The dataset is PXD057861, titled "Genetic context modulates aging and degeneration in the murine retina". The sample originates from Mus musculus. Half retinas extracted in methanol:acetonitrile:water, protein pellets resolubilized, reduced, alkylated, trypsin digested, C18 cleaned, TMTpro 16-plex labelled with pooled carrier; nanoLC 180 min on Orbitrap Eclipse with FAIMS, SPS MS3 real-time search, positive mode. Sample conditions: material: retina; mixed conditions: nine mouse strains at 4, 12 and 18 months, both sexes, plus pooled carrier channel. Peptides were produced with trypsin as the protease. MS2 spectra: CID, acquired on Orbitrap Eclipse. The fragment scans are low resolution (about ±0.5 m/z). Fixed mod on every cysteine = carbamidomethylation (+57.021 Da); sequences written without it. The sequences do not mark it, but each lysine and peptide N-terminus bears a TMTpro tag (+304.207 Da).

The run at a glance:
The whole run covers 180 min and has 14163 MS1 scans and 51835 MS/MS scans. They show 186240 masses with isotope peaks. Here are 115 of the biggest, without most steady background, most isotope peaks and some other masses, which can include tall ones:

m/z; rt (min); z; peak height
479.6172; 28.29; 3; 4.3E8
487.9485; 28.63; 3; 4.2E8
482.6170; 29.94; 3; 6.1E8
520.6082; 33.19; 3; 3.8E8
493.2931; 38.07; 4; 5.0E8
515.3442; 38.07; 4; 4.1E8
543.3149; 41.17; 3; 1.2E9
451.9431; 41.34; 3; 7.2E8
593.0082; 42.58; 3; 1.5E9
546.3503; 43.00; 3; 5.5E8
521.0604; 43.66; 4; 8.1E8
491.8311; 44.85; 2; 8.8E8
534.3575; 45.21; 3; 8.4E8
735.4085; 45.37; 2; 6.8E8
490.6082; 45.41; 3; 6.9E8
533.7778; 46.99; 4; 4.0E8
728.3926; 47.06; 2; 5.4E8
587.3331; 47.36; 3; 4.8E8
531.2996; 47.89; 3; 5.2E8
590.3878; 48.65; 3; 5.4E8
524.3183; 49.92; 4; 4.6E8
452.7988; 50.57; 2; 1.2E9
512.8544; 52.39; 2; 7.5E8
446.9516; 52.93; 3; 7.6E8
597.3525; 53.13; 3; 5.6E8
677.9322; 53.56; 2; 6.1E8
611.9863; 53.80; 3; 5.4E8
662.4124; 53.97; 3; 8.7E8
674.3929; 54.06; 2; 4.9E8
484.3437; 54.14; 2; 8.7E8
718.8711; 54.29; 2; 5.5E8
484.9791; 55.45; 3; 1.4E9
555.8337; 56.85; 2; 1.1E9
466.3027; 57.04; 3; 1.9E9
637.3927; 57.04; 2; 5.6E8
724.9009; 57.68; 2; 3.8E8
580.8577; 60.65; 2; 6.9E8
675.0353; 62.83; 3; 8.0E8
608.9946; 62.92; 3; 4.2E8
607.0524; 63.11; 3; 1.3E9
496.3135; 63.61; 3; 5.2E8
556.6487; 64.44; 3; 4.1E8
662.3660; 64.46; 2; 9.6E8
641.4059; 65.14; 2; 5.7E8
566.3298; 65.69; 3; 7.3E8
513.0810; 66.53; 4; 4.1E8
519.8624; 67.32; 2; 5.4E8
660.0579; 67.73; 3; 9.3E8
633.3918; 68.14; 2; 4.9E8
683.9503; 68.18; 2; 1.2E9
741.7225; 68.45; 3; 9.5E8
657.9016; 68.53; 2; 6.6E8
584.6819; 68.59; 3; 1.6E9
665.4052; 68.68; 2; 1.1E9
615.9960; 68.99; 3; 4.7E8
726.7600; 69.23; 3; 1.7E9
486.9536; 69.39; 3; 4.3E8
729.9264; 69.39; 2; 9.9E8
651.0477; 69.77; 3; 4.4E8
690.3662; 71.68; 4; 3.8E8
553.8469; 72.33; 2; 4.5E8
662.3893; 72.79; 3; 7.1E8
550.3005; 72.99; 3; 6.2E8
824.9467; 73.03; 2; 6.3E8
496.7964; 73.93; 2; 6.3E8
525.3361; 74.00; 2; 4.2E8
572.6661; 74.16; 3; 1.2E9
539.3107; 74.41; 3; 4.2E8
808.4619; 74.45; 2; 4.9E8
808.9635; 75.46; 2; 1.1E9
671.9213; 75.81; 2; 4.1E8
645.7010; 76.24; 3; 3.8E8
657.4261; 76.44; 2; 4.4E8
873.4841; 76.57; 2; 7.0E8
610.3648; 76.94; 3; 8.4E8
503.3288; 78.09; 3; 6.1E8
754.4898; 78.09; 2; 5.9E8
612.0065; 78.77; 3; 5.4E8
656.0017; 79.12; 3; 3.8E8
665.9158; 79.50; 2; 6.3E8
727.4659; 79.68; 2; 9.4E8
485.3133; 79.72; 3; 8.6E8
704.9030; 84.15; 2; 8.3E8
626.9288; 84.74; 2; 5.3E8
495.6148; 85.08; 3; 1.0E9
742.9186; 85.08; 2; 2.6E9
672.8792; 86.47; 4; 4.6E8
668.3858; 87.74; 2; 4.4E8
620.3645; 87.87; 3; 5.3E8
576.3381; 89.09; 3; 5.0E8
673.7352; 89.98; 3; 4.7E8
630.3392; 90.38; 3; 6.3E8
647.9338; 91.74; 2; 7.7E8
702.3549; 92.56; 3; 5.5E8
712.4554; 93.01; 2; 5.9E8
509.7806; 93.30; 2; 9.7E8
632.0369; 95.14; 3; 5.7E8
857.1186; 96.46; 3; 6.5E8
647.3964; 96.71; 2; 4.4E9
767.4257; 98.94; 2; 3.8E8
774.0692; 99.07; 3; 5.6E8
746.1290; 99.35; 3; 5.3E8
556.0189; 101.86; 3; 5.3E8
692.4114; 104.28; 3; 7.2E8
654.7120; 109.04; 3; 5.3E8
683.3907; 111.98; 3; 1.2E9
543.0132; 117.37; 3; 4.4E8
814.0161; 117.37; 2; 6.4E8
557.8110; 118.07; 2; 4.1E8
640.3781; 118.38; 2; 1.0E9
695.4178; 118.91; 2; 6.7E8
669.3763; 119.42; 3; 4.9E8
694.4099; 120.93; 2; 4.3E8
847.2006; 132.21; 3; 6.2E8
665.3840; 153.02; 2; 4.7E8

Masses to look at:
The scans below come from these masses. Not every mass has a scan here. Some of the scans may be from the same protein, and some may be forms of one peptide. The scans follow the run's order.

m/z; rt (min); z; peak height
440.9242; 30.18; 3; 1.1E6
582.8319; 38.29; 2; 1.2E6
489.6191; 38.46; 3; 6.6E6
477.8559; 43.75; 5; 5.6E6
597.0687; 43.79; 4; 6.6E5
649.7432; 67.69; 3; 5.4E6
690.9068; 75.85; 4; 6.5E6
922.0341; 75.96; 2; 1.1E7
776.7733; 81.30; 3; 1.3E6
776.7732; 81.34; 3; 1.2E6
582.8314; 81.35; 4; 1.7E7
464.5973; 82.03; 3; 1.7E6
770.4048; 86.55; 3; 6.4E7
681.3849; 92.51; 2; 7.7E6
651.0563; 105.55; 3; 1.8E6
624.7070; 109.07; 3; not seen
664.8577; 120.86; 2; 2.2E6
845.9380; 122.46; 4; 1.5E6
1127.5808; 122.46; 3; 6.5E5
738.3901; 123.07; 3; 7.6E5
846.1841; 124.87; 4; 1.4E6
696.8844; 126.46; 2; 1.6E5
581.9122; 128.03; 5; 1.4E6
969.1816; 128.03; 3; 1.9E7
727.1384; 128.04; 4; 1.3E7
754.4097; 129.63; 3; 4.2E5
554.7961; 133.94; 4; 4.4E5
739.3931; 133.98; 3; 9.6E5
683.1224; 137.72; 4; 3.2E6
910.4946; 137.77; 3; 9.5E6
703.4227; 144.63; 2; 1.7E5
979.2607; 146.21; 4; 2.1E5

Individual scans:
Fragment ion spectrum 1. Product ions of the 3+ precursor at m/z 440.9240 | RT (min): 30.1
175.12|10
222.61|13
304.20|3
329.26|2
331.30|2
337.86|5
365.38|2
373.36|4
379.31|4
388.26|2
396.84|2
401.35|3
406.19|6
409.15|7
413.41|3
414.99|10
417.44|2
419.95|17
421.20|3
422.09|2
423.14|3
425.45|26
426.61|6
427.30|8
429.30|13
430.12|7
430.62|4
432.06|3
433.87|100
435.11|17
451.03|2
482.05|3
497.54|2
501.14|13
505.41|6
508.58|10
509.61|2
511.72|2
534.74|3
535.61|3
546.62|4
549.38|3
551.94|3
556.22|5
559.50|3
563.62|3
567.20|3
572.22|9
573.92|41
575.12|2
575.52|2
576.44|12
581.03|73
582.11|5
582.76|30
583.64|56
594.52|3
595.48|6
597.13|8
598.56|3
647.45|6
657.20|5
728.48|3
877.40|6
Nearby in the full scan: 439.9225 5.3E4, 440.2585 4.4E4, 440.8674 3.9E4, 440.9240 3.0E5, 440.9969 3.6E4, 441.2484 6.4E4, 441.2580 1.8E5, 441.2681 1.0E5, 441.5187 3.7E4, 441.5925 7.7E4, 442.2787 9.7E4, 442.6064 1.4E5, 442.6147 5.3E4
Possible sequences:
  EAAATEIRR 99%
Peak labels: 175.12 is y1, 222.61 is y3++, 331.30 is y2, 337.86 is y5++, 373.36 is y6++, 505.41 is b2, 573.92 is b8++, 576.44 is b3, 647.45 is b4, 877.40 is b6

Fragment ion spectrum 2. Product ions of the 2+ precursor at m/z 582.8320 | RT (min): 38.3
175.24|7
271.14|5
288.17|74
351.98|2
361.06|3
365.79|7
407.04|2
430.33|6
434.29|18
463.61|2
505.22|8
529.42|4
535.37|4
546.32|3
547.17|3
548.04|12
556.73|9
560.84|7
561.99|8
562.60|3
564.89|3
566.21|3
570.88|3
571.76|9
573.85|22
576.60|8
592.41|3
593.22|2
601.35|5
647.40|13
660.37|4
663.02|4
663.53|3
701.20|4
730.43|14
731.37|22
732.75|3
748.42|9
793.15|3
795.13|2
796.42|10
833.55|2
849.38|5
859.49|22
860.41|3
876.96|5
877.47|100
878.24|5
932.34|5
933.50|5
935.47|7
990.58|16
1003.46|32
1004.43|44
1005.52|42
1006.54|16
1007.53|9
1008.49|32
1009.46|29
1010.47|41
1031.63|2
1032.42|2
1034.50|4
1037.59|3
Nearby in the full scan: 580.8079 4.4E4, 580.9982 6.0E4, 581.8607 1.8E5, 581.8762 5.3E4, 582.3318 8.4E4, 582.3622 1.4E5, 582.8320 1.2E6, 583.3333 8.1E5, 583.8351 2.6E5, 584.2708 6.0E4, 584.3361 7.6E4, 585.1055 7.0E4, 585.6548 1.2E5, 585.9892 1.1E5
Relative to scan 1, this peptide measures about 156.10 Da lighter. Shared peaks include scan 1's b2, b4, b6 and y1.
Possible sequences:
  EAAATEIR 99%
Peak labels: 175.24 is y1, 271.14 is y2-NH3, 288.17 is y2, 434.29 is b1, 505.22 is b2, 573.85 is precursor-H2O++, 647.40 is b4, 660.37 is y6, 730.43 is b5-H2O, 731.37 is y7, 748.42 is b5, 859.49 is b6-H2O, 860.41 is b6-H2O M+1, 877.47 is b6, 990.58 is b7

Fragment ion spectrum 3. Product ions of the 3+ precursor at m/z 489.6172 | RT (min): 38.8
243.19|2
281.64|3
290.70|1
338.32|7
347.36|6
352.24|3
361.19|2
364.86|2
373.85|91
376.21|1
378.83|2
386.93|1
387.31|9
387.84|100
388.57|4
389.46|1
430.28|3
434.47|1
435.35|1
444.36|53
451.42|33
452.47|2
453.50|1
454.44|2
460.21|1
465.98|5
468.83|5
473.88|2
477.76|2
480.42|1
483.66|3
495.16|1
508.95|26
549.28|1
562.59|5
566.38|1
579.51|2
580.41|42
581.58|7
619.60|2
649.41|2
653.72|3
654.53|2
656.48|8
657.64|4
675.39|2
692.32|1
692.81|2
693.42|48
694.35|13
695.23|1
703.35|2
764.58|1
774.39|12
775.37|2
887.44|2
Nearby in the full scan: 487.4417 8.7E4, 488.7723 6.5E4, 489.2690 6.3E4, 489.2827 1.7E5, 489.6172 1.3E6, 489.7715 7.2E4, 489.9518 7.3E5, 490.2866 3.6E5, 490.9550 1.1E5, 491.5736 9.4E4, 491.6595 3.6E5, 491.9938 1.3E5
Possible sequences:
  EEPLNEK 95%
Peak labels: 387.31 is b4++, 444.36 is b5++, 451.42 is y1, 452.47 is y1 M+1, 508.95 is b6++, 580.41 is y2, 581.58 is y2 M+1, 887.44 is b5

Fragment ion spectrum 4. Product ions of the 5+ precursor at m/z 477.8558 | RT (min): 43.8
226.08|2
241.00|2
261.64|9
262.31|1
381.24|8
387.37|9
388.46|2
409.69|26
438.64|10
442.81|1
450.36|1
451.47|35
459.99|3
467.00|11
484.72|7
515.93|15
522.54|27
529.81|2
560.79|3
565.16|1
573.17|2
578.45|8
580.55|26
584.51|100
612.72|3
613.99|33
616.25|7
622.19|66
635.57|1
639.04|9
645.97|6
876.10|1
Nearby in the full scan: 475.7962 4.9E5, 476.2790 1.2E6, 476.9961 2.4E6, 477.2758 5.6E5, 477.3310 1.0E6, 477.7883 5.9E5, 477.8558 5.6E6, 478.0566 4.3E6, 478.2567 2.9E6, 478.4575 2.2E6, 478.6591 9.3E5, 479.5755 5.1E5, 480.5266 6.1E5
Possible sequences:
  IHEGCEEPATHNALAK 98%
Peak labels: 226.08 is y1++, 261.64 is y2++, 409.69 is y9+++, 451.47 is y1 or b5++, 515.93 is b6++, 522.54 is y2, 560.79 is b12+++, 580.55 is b7++, 584.51 is b13+++, 613.99 is y9++, 622.19 is b14+++, 645.97 is b15+++

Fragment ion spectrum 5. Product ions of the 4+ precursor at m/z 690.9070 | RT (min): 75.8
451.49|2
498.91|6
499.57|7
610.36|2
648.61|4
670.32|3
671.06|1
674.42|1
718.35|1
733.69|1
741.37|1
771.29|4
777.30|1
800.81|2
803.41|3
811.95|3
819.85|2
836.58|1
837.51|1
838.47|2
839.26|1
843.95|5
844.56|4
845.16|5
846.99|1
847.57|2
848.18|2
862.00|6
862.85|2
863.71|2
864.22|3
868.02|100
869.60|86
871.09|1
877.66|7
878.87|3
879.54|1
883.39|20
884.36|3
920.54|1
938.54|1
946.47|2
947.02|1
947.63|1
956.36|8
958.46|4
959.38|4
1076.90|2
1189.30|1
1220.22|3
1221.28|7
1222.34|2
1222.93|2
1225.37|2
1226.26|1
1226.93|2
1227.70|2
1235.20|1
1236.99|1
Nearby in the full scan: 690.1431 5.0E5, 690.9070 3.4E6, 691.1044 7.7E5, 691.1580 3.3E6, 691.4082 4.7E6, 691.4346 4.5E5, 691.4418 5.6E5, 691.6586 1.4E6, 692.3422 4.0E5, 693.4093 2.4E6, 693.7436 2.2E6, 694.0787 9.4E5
Possible sequences:
  GFTMQQAAGLRPSDLKK 99%
Peak labels: 451.49 is y1, 498.91 is y3++, 648.61 is y6++, 869.60 is b5, 883.39 is b14++ or y2

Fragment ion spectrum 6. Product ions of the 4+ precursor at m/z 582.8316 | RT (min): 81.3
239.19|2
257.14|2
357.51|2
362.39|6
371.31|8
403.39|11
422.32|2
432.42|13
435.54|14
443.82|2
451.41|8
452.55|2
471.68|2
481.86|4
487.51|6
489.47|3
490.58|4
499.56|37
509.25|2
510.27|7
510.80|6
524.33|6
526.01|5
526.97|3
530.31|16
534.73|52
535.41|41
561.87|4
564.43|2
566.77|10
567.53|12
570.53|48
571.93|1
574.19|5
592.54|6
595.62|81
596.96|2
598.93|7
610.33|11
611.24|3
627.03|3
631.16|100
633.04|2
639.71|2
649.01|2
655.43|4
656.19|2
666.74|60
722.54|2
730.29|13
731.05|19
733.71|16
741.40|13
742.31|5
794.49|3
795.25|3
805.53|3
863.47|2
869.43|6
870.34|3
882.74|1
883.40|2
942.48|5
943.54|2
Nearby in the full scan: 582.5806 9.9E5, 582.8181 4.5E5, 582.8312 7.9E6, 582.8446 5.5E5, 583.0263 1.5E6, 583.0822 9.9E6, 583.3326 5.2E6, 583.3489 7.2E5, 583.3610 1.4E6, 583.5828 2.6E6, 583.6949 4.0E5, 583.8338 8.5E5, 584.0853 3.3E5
Against scan 5, the neutral mass is about 432.30 Da lighter. The peaks in common include scan 5's b5 and y1. Shifted by that mass, divided by the ion's charge: that scan's y6++ to 432.42 (y5++ here).
Possible sequences:
  GFTMQQAAGLRPSDLK 99%
Peak labels: 362.39 is b1, 371.31 is b4++, 432.42 is y5++, 435.54 is b5++, 451.41 is y1, 452.55 is y1 M+1, 499.56 is b6++, 530.31 is y12+++, 566.77 is y7++, 570.53 is b8++, 595.62 is y8++, 598.93 is b9++, 610.33 is b3, 611.24 is b3 M+1, 631.16 is y9++, 655.43 is b10++, 666.74 is y10++, 730.29 is y11++, 733.71 is b11++, 741.40 is b4, 742.31 is b4 M+1, 794.49 is y12++, 863.47 is y5, 869.43 is b5, 870.34 is b5 M+1

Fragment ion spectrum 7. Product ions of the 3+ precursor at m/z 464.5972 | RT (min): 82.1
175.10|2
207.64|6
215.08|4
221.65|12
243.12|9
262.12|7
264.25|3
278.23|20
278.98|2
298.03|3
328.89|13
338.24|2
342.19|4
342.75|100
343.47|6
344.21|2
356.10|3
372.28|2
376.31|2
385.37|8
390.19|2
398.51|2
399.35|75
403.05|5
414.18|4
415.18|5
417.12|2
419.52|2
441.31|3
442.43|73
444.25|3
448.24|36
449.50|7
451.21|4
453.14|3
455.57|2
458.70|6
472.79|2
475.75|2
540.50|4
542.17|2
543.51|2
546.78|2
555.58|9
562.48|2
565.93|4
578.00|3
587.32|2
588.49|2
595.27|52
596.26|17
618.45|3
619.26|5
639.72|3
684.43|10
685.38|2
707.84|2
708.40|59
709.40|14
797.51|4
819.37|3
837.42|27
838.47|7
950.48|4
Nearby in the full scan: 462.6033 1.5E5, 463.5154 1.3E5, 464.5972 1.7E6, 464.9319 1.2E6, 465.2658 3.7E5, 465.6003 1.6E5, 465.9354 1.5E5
Possible sequences:
  HLELFWSR 99%
Peak labels: 175.10 is y1, 221.65 is b1++, 262.12 is y2, 278.23 is b2++, 342.75 is b3++, 399.35 is b4++, 442.43 is b1, 448.24 is y3, 472.79 is b5++, 565.93 is b6++, 595.27 is y4, 596.26 is y4 M+1, 684.43 is b3, 685.38 is b3 M+1, 708.40 is y5, 709.40 is y5 M+1, 797.51 is b4, 837.42 is y6, 838.47 is y6 M+1, 950.48 is y7

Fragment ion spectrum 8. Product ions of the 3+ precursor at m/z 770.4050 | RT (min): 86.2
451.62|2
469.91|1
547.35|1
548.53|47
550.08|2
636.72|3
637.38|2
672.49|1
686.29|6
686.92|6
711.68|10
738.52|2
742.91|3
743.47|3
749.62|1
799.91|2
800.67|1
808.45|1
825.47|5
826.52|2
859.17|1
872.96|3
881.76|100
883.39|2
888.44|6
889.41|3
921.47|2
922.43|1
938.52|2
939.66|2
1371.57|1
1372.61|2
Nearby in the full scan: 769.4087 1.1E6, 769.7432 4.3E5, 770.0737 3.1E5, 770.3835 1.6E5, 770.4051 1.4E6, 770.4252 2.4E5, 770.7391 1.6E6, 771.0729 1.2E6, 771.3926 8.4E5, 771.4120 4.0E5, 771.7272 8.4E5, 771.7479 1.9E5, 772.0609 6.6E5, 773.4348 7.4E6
Possible sequences:
  YYEQPDN[Deamidated]GVLNYPK 98%
Peak labels: 636.72 is b8++, 686.29 is b9++, 711.68 is y10++ or y3, 742.91 is b10++, 825.47 is y4, 826.52 is y4 M+1, 881.76 is b12++, 888.44 is b4, 889.41 is b4 M+1

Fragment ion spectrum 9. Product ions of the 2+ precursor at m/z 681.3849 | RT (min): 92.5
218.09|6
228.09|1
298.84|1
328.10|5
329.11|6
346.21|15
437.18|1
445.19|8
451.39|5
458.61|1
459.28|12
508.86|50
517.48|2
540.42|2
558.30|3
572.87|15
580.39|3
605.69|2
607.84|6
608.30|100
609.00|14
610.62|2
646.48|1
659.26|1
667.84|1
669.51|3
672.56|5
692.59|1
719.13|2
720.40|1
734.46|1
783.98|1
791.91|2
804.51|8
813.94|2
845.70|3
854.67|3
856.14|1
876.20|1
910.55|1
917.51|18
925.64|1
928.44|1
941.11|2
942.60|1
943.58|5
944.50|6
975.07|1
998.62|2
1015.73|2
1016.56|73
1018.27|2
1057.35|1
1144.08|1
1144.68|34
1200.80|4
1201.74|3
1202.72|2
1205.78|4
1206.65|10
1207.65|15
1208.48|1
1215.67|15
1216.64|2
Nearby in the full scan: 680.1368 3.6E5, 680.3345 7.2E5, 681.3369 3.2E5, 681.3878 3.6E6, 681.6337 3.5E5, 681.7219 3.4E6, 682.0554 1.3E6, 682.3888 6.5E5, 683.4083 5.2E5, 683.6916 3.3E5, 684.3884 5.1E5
Possible sequences:
  ELQELVQAQ 99%
Peak labels: 218.09 is y2, 328.10 is y3-H2O, 329.11 is y3-NH3, 346.21 is y3, 445.19 is y4, 558.30 is y5, 672.56 is precursor-H2O++, 804.51 is b4, 917.51 is b5, 998.62 is b6-H2O, 1016.56 is b6, 1144.68 is b7, 1215.67 is b8, 1216.64 is b8 M+1

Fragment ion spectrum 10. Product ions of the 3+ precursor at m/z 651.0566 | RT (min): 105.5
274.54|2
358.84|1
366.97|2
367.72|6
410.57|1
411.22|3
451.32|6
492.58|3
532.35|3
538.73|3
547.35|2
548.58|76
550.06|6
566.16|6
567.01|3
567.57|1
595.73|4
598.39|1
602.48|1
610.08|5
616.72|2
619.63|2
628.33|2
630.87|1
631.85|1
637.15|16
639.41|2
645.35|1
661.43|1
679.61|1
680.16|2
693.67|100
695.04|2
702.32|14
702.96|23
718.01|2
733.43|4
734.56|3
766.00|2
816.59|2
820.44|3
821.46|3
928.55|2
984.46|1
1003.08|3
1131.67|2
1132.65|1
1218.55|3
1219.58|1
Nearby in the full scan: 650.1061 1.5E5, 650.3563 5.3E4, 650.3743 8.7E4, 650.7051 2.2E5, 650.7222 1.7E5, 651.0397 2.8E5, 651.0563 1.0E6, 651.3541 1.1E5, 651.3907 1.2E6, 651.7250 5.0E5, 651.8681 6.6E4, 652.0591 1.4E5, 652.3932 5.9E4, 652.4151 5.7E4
Possible sequences:
  NILPADFGGTLPK 99%
Peak labels: 451.32 is y1, 532.35 is b2, 548.58 is y2, 637.15 is b10-H2O++, 693.67 is b11-H2O++, 702.32 is b11++

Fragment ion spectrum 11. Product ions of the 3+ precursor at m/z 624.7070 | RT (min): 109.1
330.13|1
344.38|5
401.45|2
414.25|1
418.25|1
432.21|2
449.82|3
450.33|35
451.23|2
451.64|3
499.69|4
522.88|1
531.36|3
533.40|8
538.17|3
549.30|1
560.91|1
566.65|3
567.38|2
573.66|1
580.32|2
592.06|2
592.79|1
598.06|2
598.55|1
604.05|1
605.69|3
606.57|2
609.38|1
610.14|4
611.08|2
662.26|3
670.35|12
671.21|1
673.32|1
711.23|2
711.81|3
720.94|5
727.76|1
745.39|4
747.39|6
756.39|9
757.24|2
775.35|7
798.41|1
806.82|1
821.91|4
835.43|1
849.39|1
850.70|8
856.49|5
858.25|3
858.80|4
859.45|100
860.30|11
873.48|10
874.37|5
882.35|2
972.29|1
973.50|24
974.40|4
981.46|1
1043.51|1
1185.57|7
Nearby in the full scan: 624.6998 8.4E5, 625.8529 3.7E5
Possible sequences:
  LLRPDVVLETAWR 99%
Peak labels: 344.38 is b3++, 450.33 is b5++, 499.69 is b6++, 531.36 is b2, 533.40 is y4, 662.26 is y5, 670.35 is b9++, 720.94 is b10++, 747.39 is b11-H2O++, 756.39 is b11++, 775.35 is y6, 973.50 is y8, 974.40 is y8 M+1, 1185.57 is y10

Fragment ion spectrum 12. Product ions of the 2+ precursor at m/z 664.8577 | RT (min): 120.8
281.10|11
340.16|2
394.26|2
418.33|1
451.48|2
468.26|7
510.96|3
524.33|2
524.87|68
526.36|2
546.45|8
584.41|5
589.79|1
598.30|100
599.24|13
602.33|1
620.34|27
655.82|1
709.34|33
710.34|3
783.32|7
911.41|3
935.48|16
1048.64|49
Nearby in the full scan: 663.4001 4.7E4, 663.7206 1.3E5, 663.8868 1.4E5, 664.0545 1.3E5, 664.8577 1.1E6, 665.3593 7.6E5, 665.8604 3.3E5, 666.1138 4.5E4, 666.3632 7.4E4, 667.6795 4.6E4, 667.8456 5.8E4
Possible sequences:
  LQYPELFD 99%
Peak labels: 281.10 is y2, 394.26 is y3, 418.33 is b1, 546.45 is b2, 602.33 is y5-H2O, 620.34 is y5, 709.34 is b3, 710.34 is b3 M+1, 783.32 is y6, 911.41 is y7, 935.48 is b5, 1048.64 is b6

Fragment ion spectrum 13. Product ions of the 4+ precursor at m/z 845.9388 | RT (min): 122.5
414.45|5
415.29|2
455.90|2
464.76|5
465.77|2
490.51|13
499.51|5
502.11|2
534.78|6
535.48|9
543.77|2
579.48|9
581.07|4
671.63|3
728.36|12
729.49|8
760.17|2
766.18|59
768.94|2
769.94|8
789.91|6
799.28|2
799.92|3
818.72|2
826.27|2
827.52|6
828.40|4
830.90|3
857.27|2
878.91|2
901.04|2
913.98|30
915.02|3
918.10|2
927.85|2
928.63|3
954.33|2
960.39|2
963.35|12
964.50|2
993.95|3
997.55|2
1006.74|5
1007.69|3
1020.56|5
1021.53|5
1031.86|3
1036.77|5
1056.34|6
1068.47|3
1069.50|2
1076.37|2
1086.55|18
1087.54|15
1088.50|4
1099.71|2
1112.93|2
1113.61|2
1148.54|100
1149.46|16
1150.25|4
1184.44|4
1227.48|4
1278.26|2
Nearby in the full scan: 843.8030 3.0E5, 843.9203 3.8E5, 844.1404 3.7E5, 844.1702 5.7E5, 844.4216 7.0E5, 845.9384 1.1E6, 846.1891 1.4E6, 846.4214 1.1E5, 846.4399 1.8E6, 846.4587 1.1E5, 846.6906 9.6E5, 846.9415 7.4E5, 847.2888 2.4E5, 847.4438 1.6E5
Possible sequences:
  EFFVTSAPWSVIDQQAIHPELNGATYR 99%
Peak labels: 579.48 is y10++, 728.36 is b3, 766.18 is y20+++, 827.52 is b4, 828.40 is b4 M+1, 928.63 is b5, 963.35 is y17++, 1006.74 is y18++, 1086.55 is b7, 1087.54 is b7 M+1, 1148.54 is y20++

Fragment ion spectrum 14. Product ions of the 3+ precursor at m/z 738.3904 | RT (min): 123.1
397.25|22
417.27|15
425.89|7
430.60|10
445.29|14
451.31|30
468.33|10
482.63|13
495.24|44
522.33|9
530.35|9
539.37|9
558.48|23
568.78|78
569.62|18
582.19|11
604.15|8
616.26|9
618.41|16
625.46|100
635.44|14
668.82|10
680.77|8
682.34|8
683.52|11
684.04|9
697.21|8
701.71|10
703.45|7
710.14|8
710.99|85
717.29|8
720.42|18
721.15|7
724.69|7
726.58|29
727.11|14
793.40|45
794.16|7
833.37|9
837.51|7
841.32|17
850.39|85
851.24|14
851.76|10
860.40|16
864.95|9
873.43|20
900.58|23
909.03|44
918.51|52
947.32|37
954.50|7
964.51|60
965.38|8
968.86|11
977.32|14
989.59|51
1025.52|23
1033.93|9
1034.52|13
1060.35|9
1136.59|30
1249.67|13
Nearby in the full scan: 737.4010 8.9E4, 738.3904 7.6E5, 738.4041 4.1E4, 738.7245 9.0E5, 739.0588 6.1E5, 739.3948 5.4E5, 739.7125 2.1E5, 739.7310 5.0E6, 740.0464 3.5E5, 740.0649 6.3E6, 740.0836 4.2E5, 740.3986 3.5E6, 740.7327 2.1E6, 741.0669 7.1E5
Possible sequences:
  LAELEEFINGPNNAHIQ 99%
Peak labels: 397.25 is y3, 425.89 is y8++, 468.33 is y4, 482.63 is y9++, 495.24 is b6++, 539.37 is y10++, 568.78 is b7++, 582.19 is y5, 618.41 is b3, 625.46 is b8++, 682.34 is b9++, 703.45 is a4, 710.99 is b10++, 793.40 is y7, 833.37 is y8-NH3, 850.39 is y8, 851.24 is y8 M+1, 860.40 is b5, 873.43 is b13++, 909.03 is b14++, 964.51 is y9, 965.38 is y9 M+1, 989.59 is b6, 1034.52 is b16++, 1136.59 is b7, 1249.67 is b8

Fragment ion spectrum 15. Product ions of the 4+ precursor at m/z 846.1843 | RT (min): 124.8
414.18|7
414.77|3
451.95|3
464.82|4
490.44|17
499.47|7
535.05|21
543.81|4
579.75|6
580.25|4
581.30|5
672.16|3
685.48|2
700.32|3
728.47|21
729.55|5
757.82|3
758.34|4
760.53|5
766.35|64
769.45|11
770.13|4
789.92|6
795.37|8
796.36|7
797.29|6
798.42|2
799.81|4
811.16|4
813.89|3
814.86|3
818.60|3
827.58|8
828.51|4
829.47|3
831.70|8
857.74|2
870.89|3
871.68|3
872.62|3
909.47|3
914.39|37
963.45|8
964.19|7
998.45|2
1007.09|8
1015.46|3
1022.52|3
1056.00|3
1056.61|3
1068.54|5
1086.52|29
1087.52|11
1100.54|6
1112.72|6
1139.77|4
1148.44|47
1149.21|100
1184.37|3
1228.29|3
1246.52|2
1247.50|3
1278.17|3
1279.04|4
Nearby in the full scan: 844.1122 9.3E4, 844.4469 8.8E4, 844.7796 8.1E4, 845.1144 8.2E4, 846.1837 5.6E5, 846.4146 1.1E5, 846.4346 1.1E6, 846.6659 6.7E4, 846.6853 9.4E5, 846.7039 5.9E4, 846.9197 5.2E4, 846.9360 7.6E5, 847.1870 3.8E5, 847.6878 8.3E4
Compared with scan 13, the neutral mass is about 0.98 Da heavier. The peaks in common include that scan's b3, b4, b7, y17++, y18++, y20++ and y20+++.
Possible sequences:
  EFFVTSAPWSVIDQQAIHPELN[Deamidated]GATYR 85%
Peak labels: 581.30 is b2, 700.32 is a3, 728.47 is b3, 729.55 is b3 M+1, 766.35 is y20+++, 795.37 is y7, 827.58 is b4, 828.51 is b4 M+1, 914.39 is y16++, 963.45 is y17++, 1007.09 is y18++, 1015.46 is b6, 1068.54 is b7-H2O, 1086.52 is b7, 1087.52 is b7 M+1, 1148.44 is y20++, 1278.17 is y23++

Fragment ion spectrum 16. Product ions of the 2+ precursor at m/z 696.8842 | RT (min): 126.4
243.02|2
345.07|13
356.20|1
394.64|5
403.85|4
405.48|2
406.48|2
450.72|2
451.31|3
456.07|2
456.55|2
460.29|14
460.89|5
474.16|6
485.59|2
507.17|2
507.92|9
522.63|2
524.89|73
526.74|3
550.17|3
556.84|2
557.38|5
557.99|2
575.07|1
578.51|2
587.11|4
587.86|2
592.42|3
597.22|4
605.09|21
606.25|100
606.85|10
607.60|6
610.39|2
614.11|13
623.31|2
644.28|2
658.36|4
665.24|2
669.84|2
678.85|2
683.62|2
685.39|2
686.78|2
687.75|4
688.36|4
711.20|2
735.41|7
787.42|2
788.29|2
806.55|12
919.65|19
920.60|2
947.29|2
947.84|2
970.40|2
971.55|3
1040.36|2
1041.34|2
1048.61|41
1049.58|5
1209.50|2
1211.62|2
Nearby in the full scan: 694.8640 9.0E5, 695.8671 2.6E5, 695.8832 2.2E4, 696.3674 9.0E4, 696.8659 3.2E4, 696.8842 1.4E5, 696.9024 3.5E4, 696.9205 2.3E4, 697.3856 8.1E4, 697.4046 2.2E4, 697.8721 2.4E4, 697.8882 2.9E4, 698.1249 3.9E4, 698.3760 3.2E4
Possible sequences:
  SLTSIIEYY 99%
Peak labels: 345.07 is y2, 474.16 is y3, 587.11 is y4, 606.25 is b3, 806.55 is b5, 919.65 is b6, 920.60 is b6 M+1, 1048.61 is b7, 1049.58 is b7 M+1

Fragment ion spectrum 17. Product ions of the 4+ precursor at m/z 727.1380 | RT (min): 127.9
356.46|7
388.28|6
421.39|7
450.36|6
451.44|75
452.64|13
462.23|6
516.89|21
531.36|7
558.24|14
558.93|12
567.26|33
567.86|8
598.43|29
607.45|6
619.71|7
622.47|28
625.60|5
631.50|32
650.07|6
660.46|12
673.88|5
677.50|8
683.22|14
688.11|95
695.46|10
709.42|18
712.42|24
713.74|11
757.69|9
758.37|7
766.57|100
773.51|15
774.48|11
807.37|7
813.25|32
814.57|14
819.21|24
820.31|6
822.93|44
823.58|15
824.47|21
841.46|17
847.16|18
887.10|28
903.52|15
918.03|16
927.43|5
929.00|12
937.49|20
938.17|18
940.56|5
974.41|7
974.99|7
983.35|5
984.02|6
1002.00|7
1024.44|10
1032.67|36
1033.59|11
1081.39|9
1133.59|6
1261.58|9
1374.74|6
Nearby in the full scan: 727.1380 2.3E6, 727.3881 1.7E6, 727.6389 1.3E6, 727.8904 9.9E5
Possible sequences:
  LLENEETQINGFCIVENFK 99%
Peak labels: 421.39 is y4++, 451.44 is y1, 452.64 is y1 M+1, 516.89 is b6++, 531.36 is b2, 567.26 is b7++, 598.43 is y2, 607.45 is y7++, 631.50 is b8++, 660.46 is b3, 688.11 is b9++, 695.46 is y3-NH3, 709.42 is y9++, 712.42 is y3, 766.57 is y10++, 773.51 is b11++, 822.93 is y11++, 824.47 is y4-NH3, 841.46 is y4, 847.16 is b12++, 887.10 is y12++, 903.52 is b5, 918.03 is b13-H2O++, 937.49 is y13++, 940.56 is y5, 1002.00 is y14++, 1032.67 is b6, 1033.59 is b6 M+1, 1133.59 is b7, 1261.58 is b8, 1374.74 is b9

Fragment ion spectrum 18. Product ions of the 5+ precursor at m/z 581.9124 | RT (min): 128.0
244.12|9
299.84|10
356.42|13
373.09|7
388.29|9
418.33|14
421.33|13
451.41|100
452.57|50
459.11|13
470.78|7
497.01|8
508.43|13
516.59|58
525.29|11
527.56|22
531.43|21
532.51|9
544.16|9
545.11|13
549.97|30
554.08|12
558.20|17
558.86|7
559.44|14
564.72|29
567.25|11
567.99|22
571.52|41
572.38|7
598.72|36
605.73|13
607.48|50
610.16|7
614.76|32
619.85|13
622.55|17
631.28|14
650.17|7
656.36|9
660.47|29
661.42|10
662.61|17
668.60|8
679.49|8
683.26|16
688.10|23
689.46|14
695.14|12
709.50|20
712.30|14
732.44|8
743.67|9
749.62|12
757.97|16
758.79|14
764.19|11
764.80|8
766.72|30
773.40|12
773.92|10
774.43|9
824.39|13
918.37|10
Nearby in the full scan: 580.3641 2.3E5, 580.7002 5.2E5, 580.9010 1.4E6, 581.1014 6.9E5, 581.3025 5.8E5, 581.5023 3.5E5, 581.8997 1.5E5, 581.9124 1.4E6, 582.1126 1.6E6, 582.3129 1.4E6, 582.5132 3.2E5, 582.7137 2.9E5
Same neutral mass as scan 17, at another charge and at about the same time. Shared peaks include scan 17's b2, b3, b9++, b11++, y1, y7++, y9++ and y10++.
Possible sequences:
  LLENEETQINGFCIVENFK 99%
Peak labels: 299.84 is y2++, 418.33 is b1, 451.41 is y1, 470.78 is y5++, 531.43 is b2, 532.51 is b2 M+1, 607.48 is y7++, 660.47 is b3, 661.42 is b3 M+1, 688.10 is b9++, 709.50 is y9++, 766.72 is y10++, 773.40 is b11++

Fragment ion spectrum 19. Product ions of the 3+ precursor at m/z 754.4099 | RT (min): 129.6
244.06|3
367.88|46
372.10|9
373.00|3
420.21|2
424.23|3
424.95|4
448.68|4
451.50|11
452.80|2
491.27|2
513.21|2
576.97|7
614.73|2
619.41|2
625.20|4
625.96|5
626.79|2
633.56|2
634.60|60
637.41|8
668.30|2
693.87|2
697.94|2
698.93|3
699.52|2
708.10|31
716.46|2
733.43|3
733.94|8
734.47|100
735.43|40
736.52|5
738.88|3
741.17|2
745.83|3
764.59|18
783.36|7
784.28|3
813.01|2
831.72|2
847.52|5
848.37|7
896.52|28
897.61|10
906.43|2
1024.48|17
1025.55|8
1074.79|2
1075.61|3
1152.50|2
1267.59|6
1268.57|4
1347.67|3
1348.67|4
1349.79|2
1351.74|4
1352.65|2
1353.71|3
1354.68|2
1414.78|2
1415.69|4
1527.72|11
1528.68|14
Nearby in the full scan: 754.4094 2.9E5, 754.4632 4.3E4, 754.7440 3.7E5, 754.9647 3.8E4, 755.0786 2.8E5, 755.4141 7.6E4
Possible sequences:
  DFTDIQQDFLPWK 99%
Peak labels: 367.88 is y3++, 420.21 is b1, 424.23 is y4++, 451.50 is y1, 576.97 is b7++, 634.60 is b8++, 637.41 is y2, 668.30 is b3, 698.93 is b9-H2O++, 708.10 is b9++, 716.46 is y3-H2O, 734.47 is y3, 735.43 is y3 M+1, 764.59 is b10++, 783.36 is b4, 784.28 is b4 M+1, 813.01 is b11++, 847.52 is y4, 896.52 is b5, 897.61 is b5 M+1, 1024.48 is b6, 1025.55 is b6 M+1, 1152.50 is b7, 1267.59 is b8, 1268.57 is b8 M+1, 1347.67 is y8-H2O, 1348.67 is y8-NH3, 1349.79 is y8-NH3 M+1, 1414.78 is b9, 1527.72 is b10

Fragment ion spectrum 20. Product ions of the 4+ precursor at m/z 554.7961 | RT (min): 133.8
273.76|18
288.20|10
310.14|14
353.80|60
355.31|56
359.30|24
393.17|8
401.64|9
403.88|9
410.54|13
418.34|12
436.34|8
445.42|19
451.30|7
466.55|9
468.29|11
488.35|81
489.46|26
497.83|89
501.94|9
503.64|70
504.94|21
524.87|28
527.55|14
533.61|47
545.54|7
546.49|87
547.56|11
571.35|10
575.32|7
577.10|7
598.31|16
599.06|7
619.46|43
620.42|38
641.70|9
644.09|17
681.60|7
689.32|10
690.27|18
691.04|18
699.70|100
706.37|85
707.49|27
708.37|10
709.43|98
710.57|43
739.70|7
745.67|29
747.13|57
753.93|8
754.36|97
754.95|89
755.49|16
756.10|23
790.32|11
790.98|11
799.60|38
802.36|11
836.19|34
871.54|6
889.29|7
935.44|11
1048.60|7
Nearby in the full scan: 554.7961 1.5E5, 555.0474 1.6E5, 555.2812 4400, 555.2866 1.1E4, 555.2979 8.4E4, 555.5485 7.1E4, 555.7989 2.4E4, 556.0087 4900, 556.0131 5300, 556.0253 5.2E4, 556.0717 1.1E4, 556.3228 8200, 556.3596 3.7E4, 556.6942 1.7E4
Relative to scan 12, this peptide measures about 887.45 Da heavier. Recurring here: that scan's b1, b2, b3, b5 and b6.
Possible sequences:
  LQYPELFDSLSMEALR 99%
Peak labels: 288.20 is y2, 353.80 is y6++, 359.30 is y3, 418.34 is b1, 488.35 is y4, 489.46 is y4 M+1, 546.49 is b2, 547.56 is b2 M+1, 619.46 is y5, 641.70 is y11++, 681.60 is a3, 699.70 is b9++, 706.37 is y6, 707.49 is y6 M+1, 709.43 is b3, 710.57 is b3 M+1, 747.13 is b10-H2O++, 754.36 is y13++, 799.60 is b11++, 836.19 is y14++, 935.44 is b5, 1048.60 is b6

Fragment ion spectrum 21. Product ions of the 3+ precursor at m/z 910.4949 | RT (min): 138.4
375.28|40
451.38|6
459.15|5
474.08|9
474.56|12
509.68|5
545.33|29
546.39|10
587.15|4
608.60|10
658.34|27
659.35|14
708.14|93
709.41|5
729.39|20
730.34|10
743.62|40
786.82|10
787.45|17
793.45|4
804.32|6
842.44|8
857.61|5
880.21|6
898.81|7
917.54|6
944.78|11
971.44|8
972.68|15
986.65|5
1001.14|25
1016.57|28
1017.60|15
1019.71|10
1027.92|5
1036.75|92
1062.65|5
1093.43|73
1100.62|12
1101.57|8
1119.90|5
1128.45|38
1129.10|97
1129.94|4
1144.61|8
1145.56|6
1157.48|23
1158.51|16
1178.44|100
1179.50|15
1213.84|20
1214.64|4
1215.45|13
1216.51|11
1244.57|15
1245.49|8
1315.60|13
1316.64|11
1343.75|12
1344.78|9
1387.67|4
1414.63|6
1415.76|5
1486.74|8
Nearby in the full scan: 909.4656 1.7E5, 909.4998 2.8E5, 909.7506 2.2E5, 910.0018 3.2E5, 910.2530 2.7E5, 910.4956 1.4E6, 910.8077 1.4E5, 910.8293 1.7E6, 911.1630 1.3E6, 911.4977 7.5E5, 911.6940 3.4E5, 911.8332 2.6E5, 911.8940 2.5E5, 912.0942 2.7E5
Relative to scan 9, this peptide measures about 1367.71 Da heavier. Recurring here: that scan's b4, b5, b6, b7 and b8.
Possible sequences:
  ELQELVQAQAASGEELALAVAER 99%
Peak labels: 375.28 is y3, 474.08 is y4, 545.33 is y5, 546.39 is y5 M+1, 658.34 is y6 or y13++, 708.14 is b10++, 729.39 is y7, 730.34 is y7 M+1, 743.62 is b11++, 786.82 is b12++, 793.45 is y16++, 804.32 is b4, 842.44 is y8, 857.61 is y17++, 880.21 is b14++, 917.54 is b5, 944.78 is b15++, 971.44 is y9, 1001.14 is b16++, 1016.57 is b6, 1017.60 is b6 M+1, 1036.75 is b17++, 1093.43 is b18++, 1100.62 is y10, 1101.57 is y10 M+1, 1129.10 is b19++, 1144.61 is b7, 1145.56 is b7 M+1, 1157.48 is y11, 1158.51 is y11 M+1, 1178.44 is b20++, 1213.84 is b21++, 1215.45 is b8, 1216.51 is b8 M+1, 1244.57 is y12, 1245.49 is y12 M+1, 1315.60 is y13, 1316.64 is y13 M+1, 1343.75 is b9, 1344.78 is b9 M+1, 1414.63 is b10, 1415.76 is b10 M+1

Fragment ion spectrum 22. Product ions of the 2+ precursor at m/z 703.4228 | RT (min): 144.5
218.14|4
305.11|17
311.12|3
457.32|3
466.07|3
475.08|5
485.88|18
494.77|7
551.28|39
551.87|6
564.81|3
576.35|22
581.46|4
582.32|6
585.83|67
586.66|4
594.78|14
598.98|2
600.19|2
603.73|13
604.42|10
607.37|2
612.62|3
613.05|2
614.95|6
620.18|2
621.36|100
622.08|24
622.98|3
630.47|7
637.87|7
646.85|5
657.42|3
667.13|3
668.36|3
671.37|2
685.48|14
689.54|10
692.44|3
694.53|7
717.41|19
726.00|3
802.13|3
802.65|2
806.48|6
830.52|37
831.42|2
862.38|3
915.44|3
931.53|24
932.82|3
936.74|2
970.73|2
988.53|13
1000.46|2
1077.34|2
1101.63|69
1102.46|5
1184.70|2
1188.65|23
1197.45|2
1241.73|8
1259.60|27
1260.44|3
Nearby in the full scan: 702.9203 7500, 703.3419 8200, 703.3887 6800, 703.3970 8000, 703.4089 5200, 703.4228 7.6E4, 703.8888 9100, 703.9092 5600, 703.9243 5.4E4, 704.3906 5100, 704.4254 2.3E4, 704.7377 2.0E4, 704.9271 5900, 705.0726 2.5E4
Possible sequences:
  WLLLTGISAQ 99%
Peak labels: 218.14 is y2, 305.11 is y3, 576.35 is a2 or y6, 604.42 is b2, 671.37 is y7-H2O, 689.54 is a3, 694.53 is precursor-H2O++, 717.41 is b3, 830.52 is b4, 831.42 is b4 M+1, 915.44 is y9, 931.53 is b5, 988.53 is b6, 1101.63 is b7, 1102.46 is b7 M+1, 1188.65 is b8, 1241.73 is b9-H2O, 1259.60 is b9, 1260.44 is b9 M+1

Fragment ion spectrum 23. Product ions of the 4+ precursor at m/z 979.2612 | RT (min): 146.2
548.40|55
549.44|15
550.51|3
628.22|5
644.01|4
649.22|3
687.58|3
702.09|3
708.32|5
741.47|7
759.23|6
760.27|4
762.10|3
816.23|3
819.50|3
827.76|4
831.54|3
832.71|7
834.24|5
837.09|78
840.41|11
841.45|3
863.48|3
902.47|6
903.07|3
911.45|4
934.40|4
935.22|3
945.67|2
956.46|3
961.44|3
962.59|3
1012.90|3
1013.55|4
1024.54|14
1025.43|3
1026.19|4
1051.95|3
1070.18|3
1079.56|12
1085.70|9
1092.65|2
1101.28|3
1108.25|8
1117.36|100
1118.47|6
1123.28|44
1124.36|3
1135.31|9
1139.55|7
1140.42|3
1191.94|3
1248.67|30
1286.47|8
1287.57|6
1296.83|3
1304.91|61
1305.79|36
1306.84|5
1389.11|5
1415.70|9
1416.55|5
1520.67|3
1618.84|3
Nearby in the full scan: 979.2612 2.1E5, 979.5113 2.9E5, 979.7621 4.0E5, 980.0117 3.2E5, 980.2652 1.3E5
Possible sequences:
  VFVHGDDLDGFFQEIDENILPADFGGTLPK 90%
Peak labels: 548.40 is y2, 549.44 is y2 M+1, 819.50 is y5, 1070.18 is b16++, 1304.91 is b20++

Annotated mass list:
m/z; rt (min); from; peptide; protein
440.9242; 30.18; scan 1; EAAATEIRR; Ctbp2 (or a close relative)
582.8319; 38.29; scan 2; EAAATEIR; Ctbp2 (or a close relative)
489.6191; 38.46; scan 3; EEPLNEK; Afg3l2
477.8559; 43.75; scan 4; IHEGCEEPATHNALAK; Cltc
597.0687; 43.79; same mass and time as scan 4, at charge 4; IHEGCEEPATHNALAK; Cltc
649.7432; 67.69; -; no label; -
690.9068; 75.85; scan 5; GFTMQQAAGLRPSDLKK; Rlbp1
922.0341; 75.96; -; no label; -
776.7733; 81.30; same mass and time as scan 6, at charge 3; GFTMQQAAGLRPSDLK; Rlbp1
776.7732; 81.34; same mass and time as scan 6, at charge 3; GFTMQQAAGLRPSDLK; Rlbp1
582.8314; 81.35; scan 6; GFTMQQAAGLRPSDLK; Rlbp1
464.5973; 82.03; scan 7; HLELFWSR; Cltc
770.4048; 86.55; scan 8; YYEQPDN[Deamidated]GVLNYPK; Atp1b2
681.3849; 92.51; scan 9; ELQELVQAQ; Rlbp1
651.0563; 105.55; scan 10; NILPADFGGTLPK; Rlbp1
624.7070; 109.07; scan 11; LLRPDVVLETAWR; Cltc
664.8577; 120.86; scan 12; LQYPELFD; Rlbp1
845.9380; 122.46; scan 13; EFFVTSAPWSVIDQQAIHPELNGATYR; Ctbp2 (or a close relative)
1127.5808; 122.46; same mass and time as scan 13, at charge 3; EFFVTSAPWSVIDQQAIHPELNGATYR; Ctbp2 (or a close relative)
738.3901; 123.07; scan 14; LAELEEFINGPNNAHIQ; Cltc
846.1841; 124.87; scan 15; EFFVTSAPWSVIDQQAIHPELN[Deamidated]GATYR; Ctbp2 (or a close relative)
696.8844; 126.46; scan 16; SLTSIIEYY; Mta1 (or a close relative)
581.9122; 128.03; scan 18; LLENEETQINGFCIVENFK; Rlbp1
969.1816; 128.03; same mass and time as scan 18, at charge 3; LLENEETQINGFCIVENFK; Rlbp1
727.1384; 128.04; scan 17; LLENEETQINGFCIVENFK; Rlbp1
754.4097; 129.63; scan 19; DFTDIQQDFLPWK; Mta1
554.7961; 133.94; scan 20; LQYPELFDSLSMEALR; Rlbp1
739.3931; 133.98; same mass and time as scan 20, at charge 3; LQYPELFDSLSMEALR; Rlbp1
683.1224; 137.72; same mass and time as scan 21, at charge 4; ELQELVQAQAASGEELALAVAER; Rlbp1
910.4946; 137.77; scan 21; ELQELVQAQAASGEELALAVAER; Rlbp1
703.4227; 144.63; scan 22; WLLLTGISAQ; Cltc
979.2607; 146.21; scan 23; VFVHGDDLDGFFQEIDENILPADFGGTLPK; Rlbp1

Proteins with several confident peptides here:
- Scans 1, 2, 13 and 15: 3 peptides of Isoform 2 of C-terminal-binding protein 2 (Ctbp2, P56546-2). These scans cover residues 878-886 and 903-929 of its 988 residues. Each could also come from a close relative.
- Scans 4, 7, 11, 14 and 22: 5 peptides of Clathrin heavy chain 1 (Cltc, Q68FD5). These scans cover residues 164-173, 866-881, 1183-1199, 1335-1342 and 1576-1588 of its 1675 residues.
- Scans 5, 6, 9, 10, 12, 17, 18, 20, 21 and 23: 9 peptides of Retinaldehyde-binding protein 1 (Rlbp1, Q9Z275). These scans cover residues 65-87, 122-137, 187-222 and 266-295 of its 317 residues.
- Scans 16 and 19: 2 peptides of Metastasis-associated protein MTA1 (Mta1, Q8K4B0). These scans cover residues 306-327 of its 715 residues. 1 of the peptides could also come from a close relative.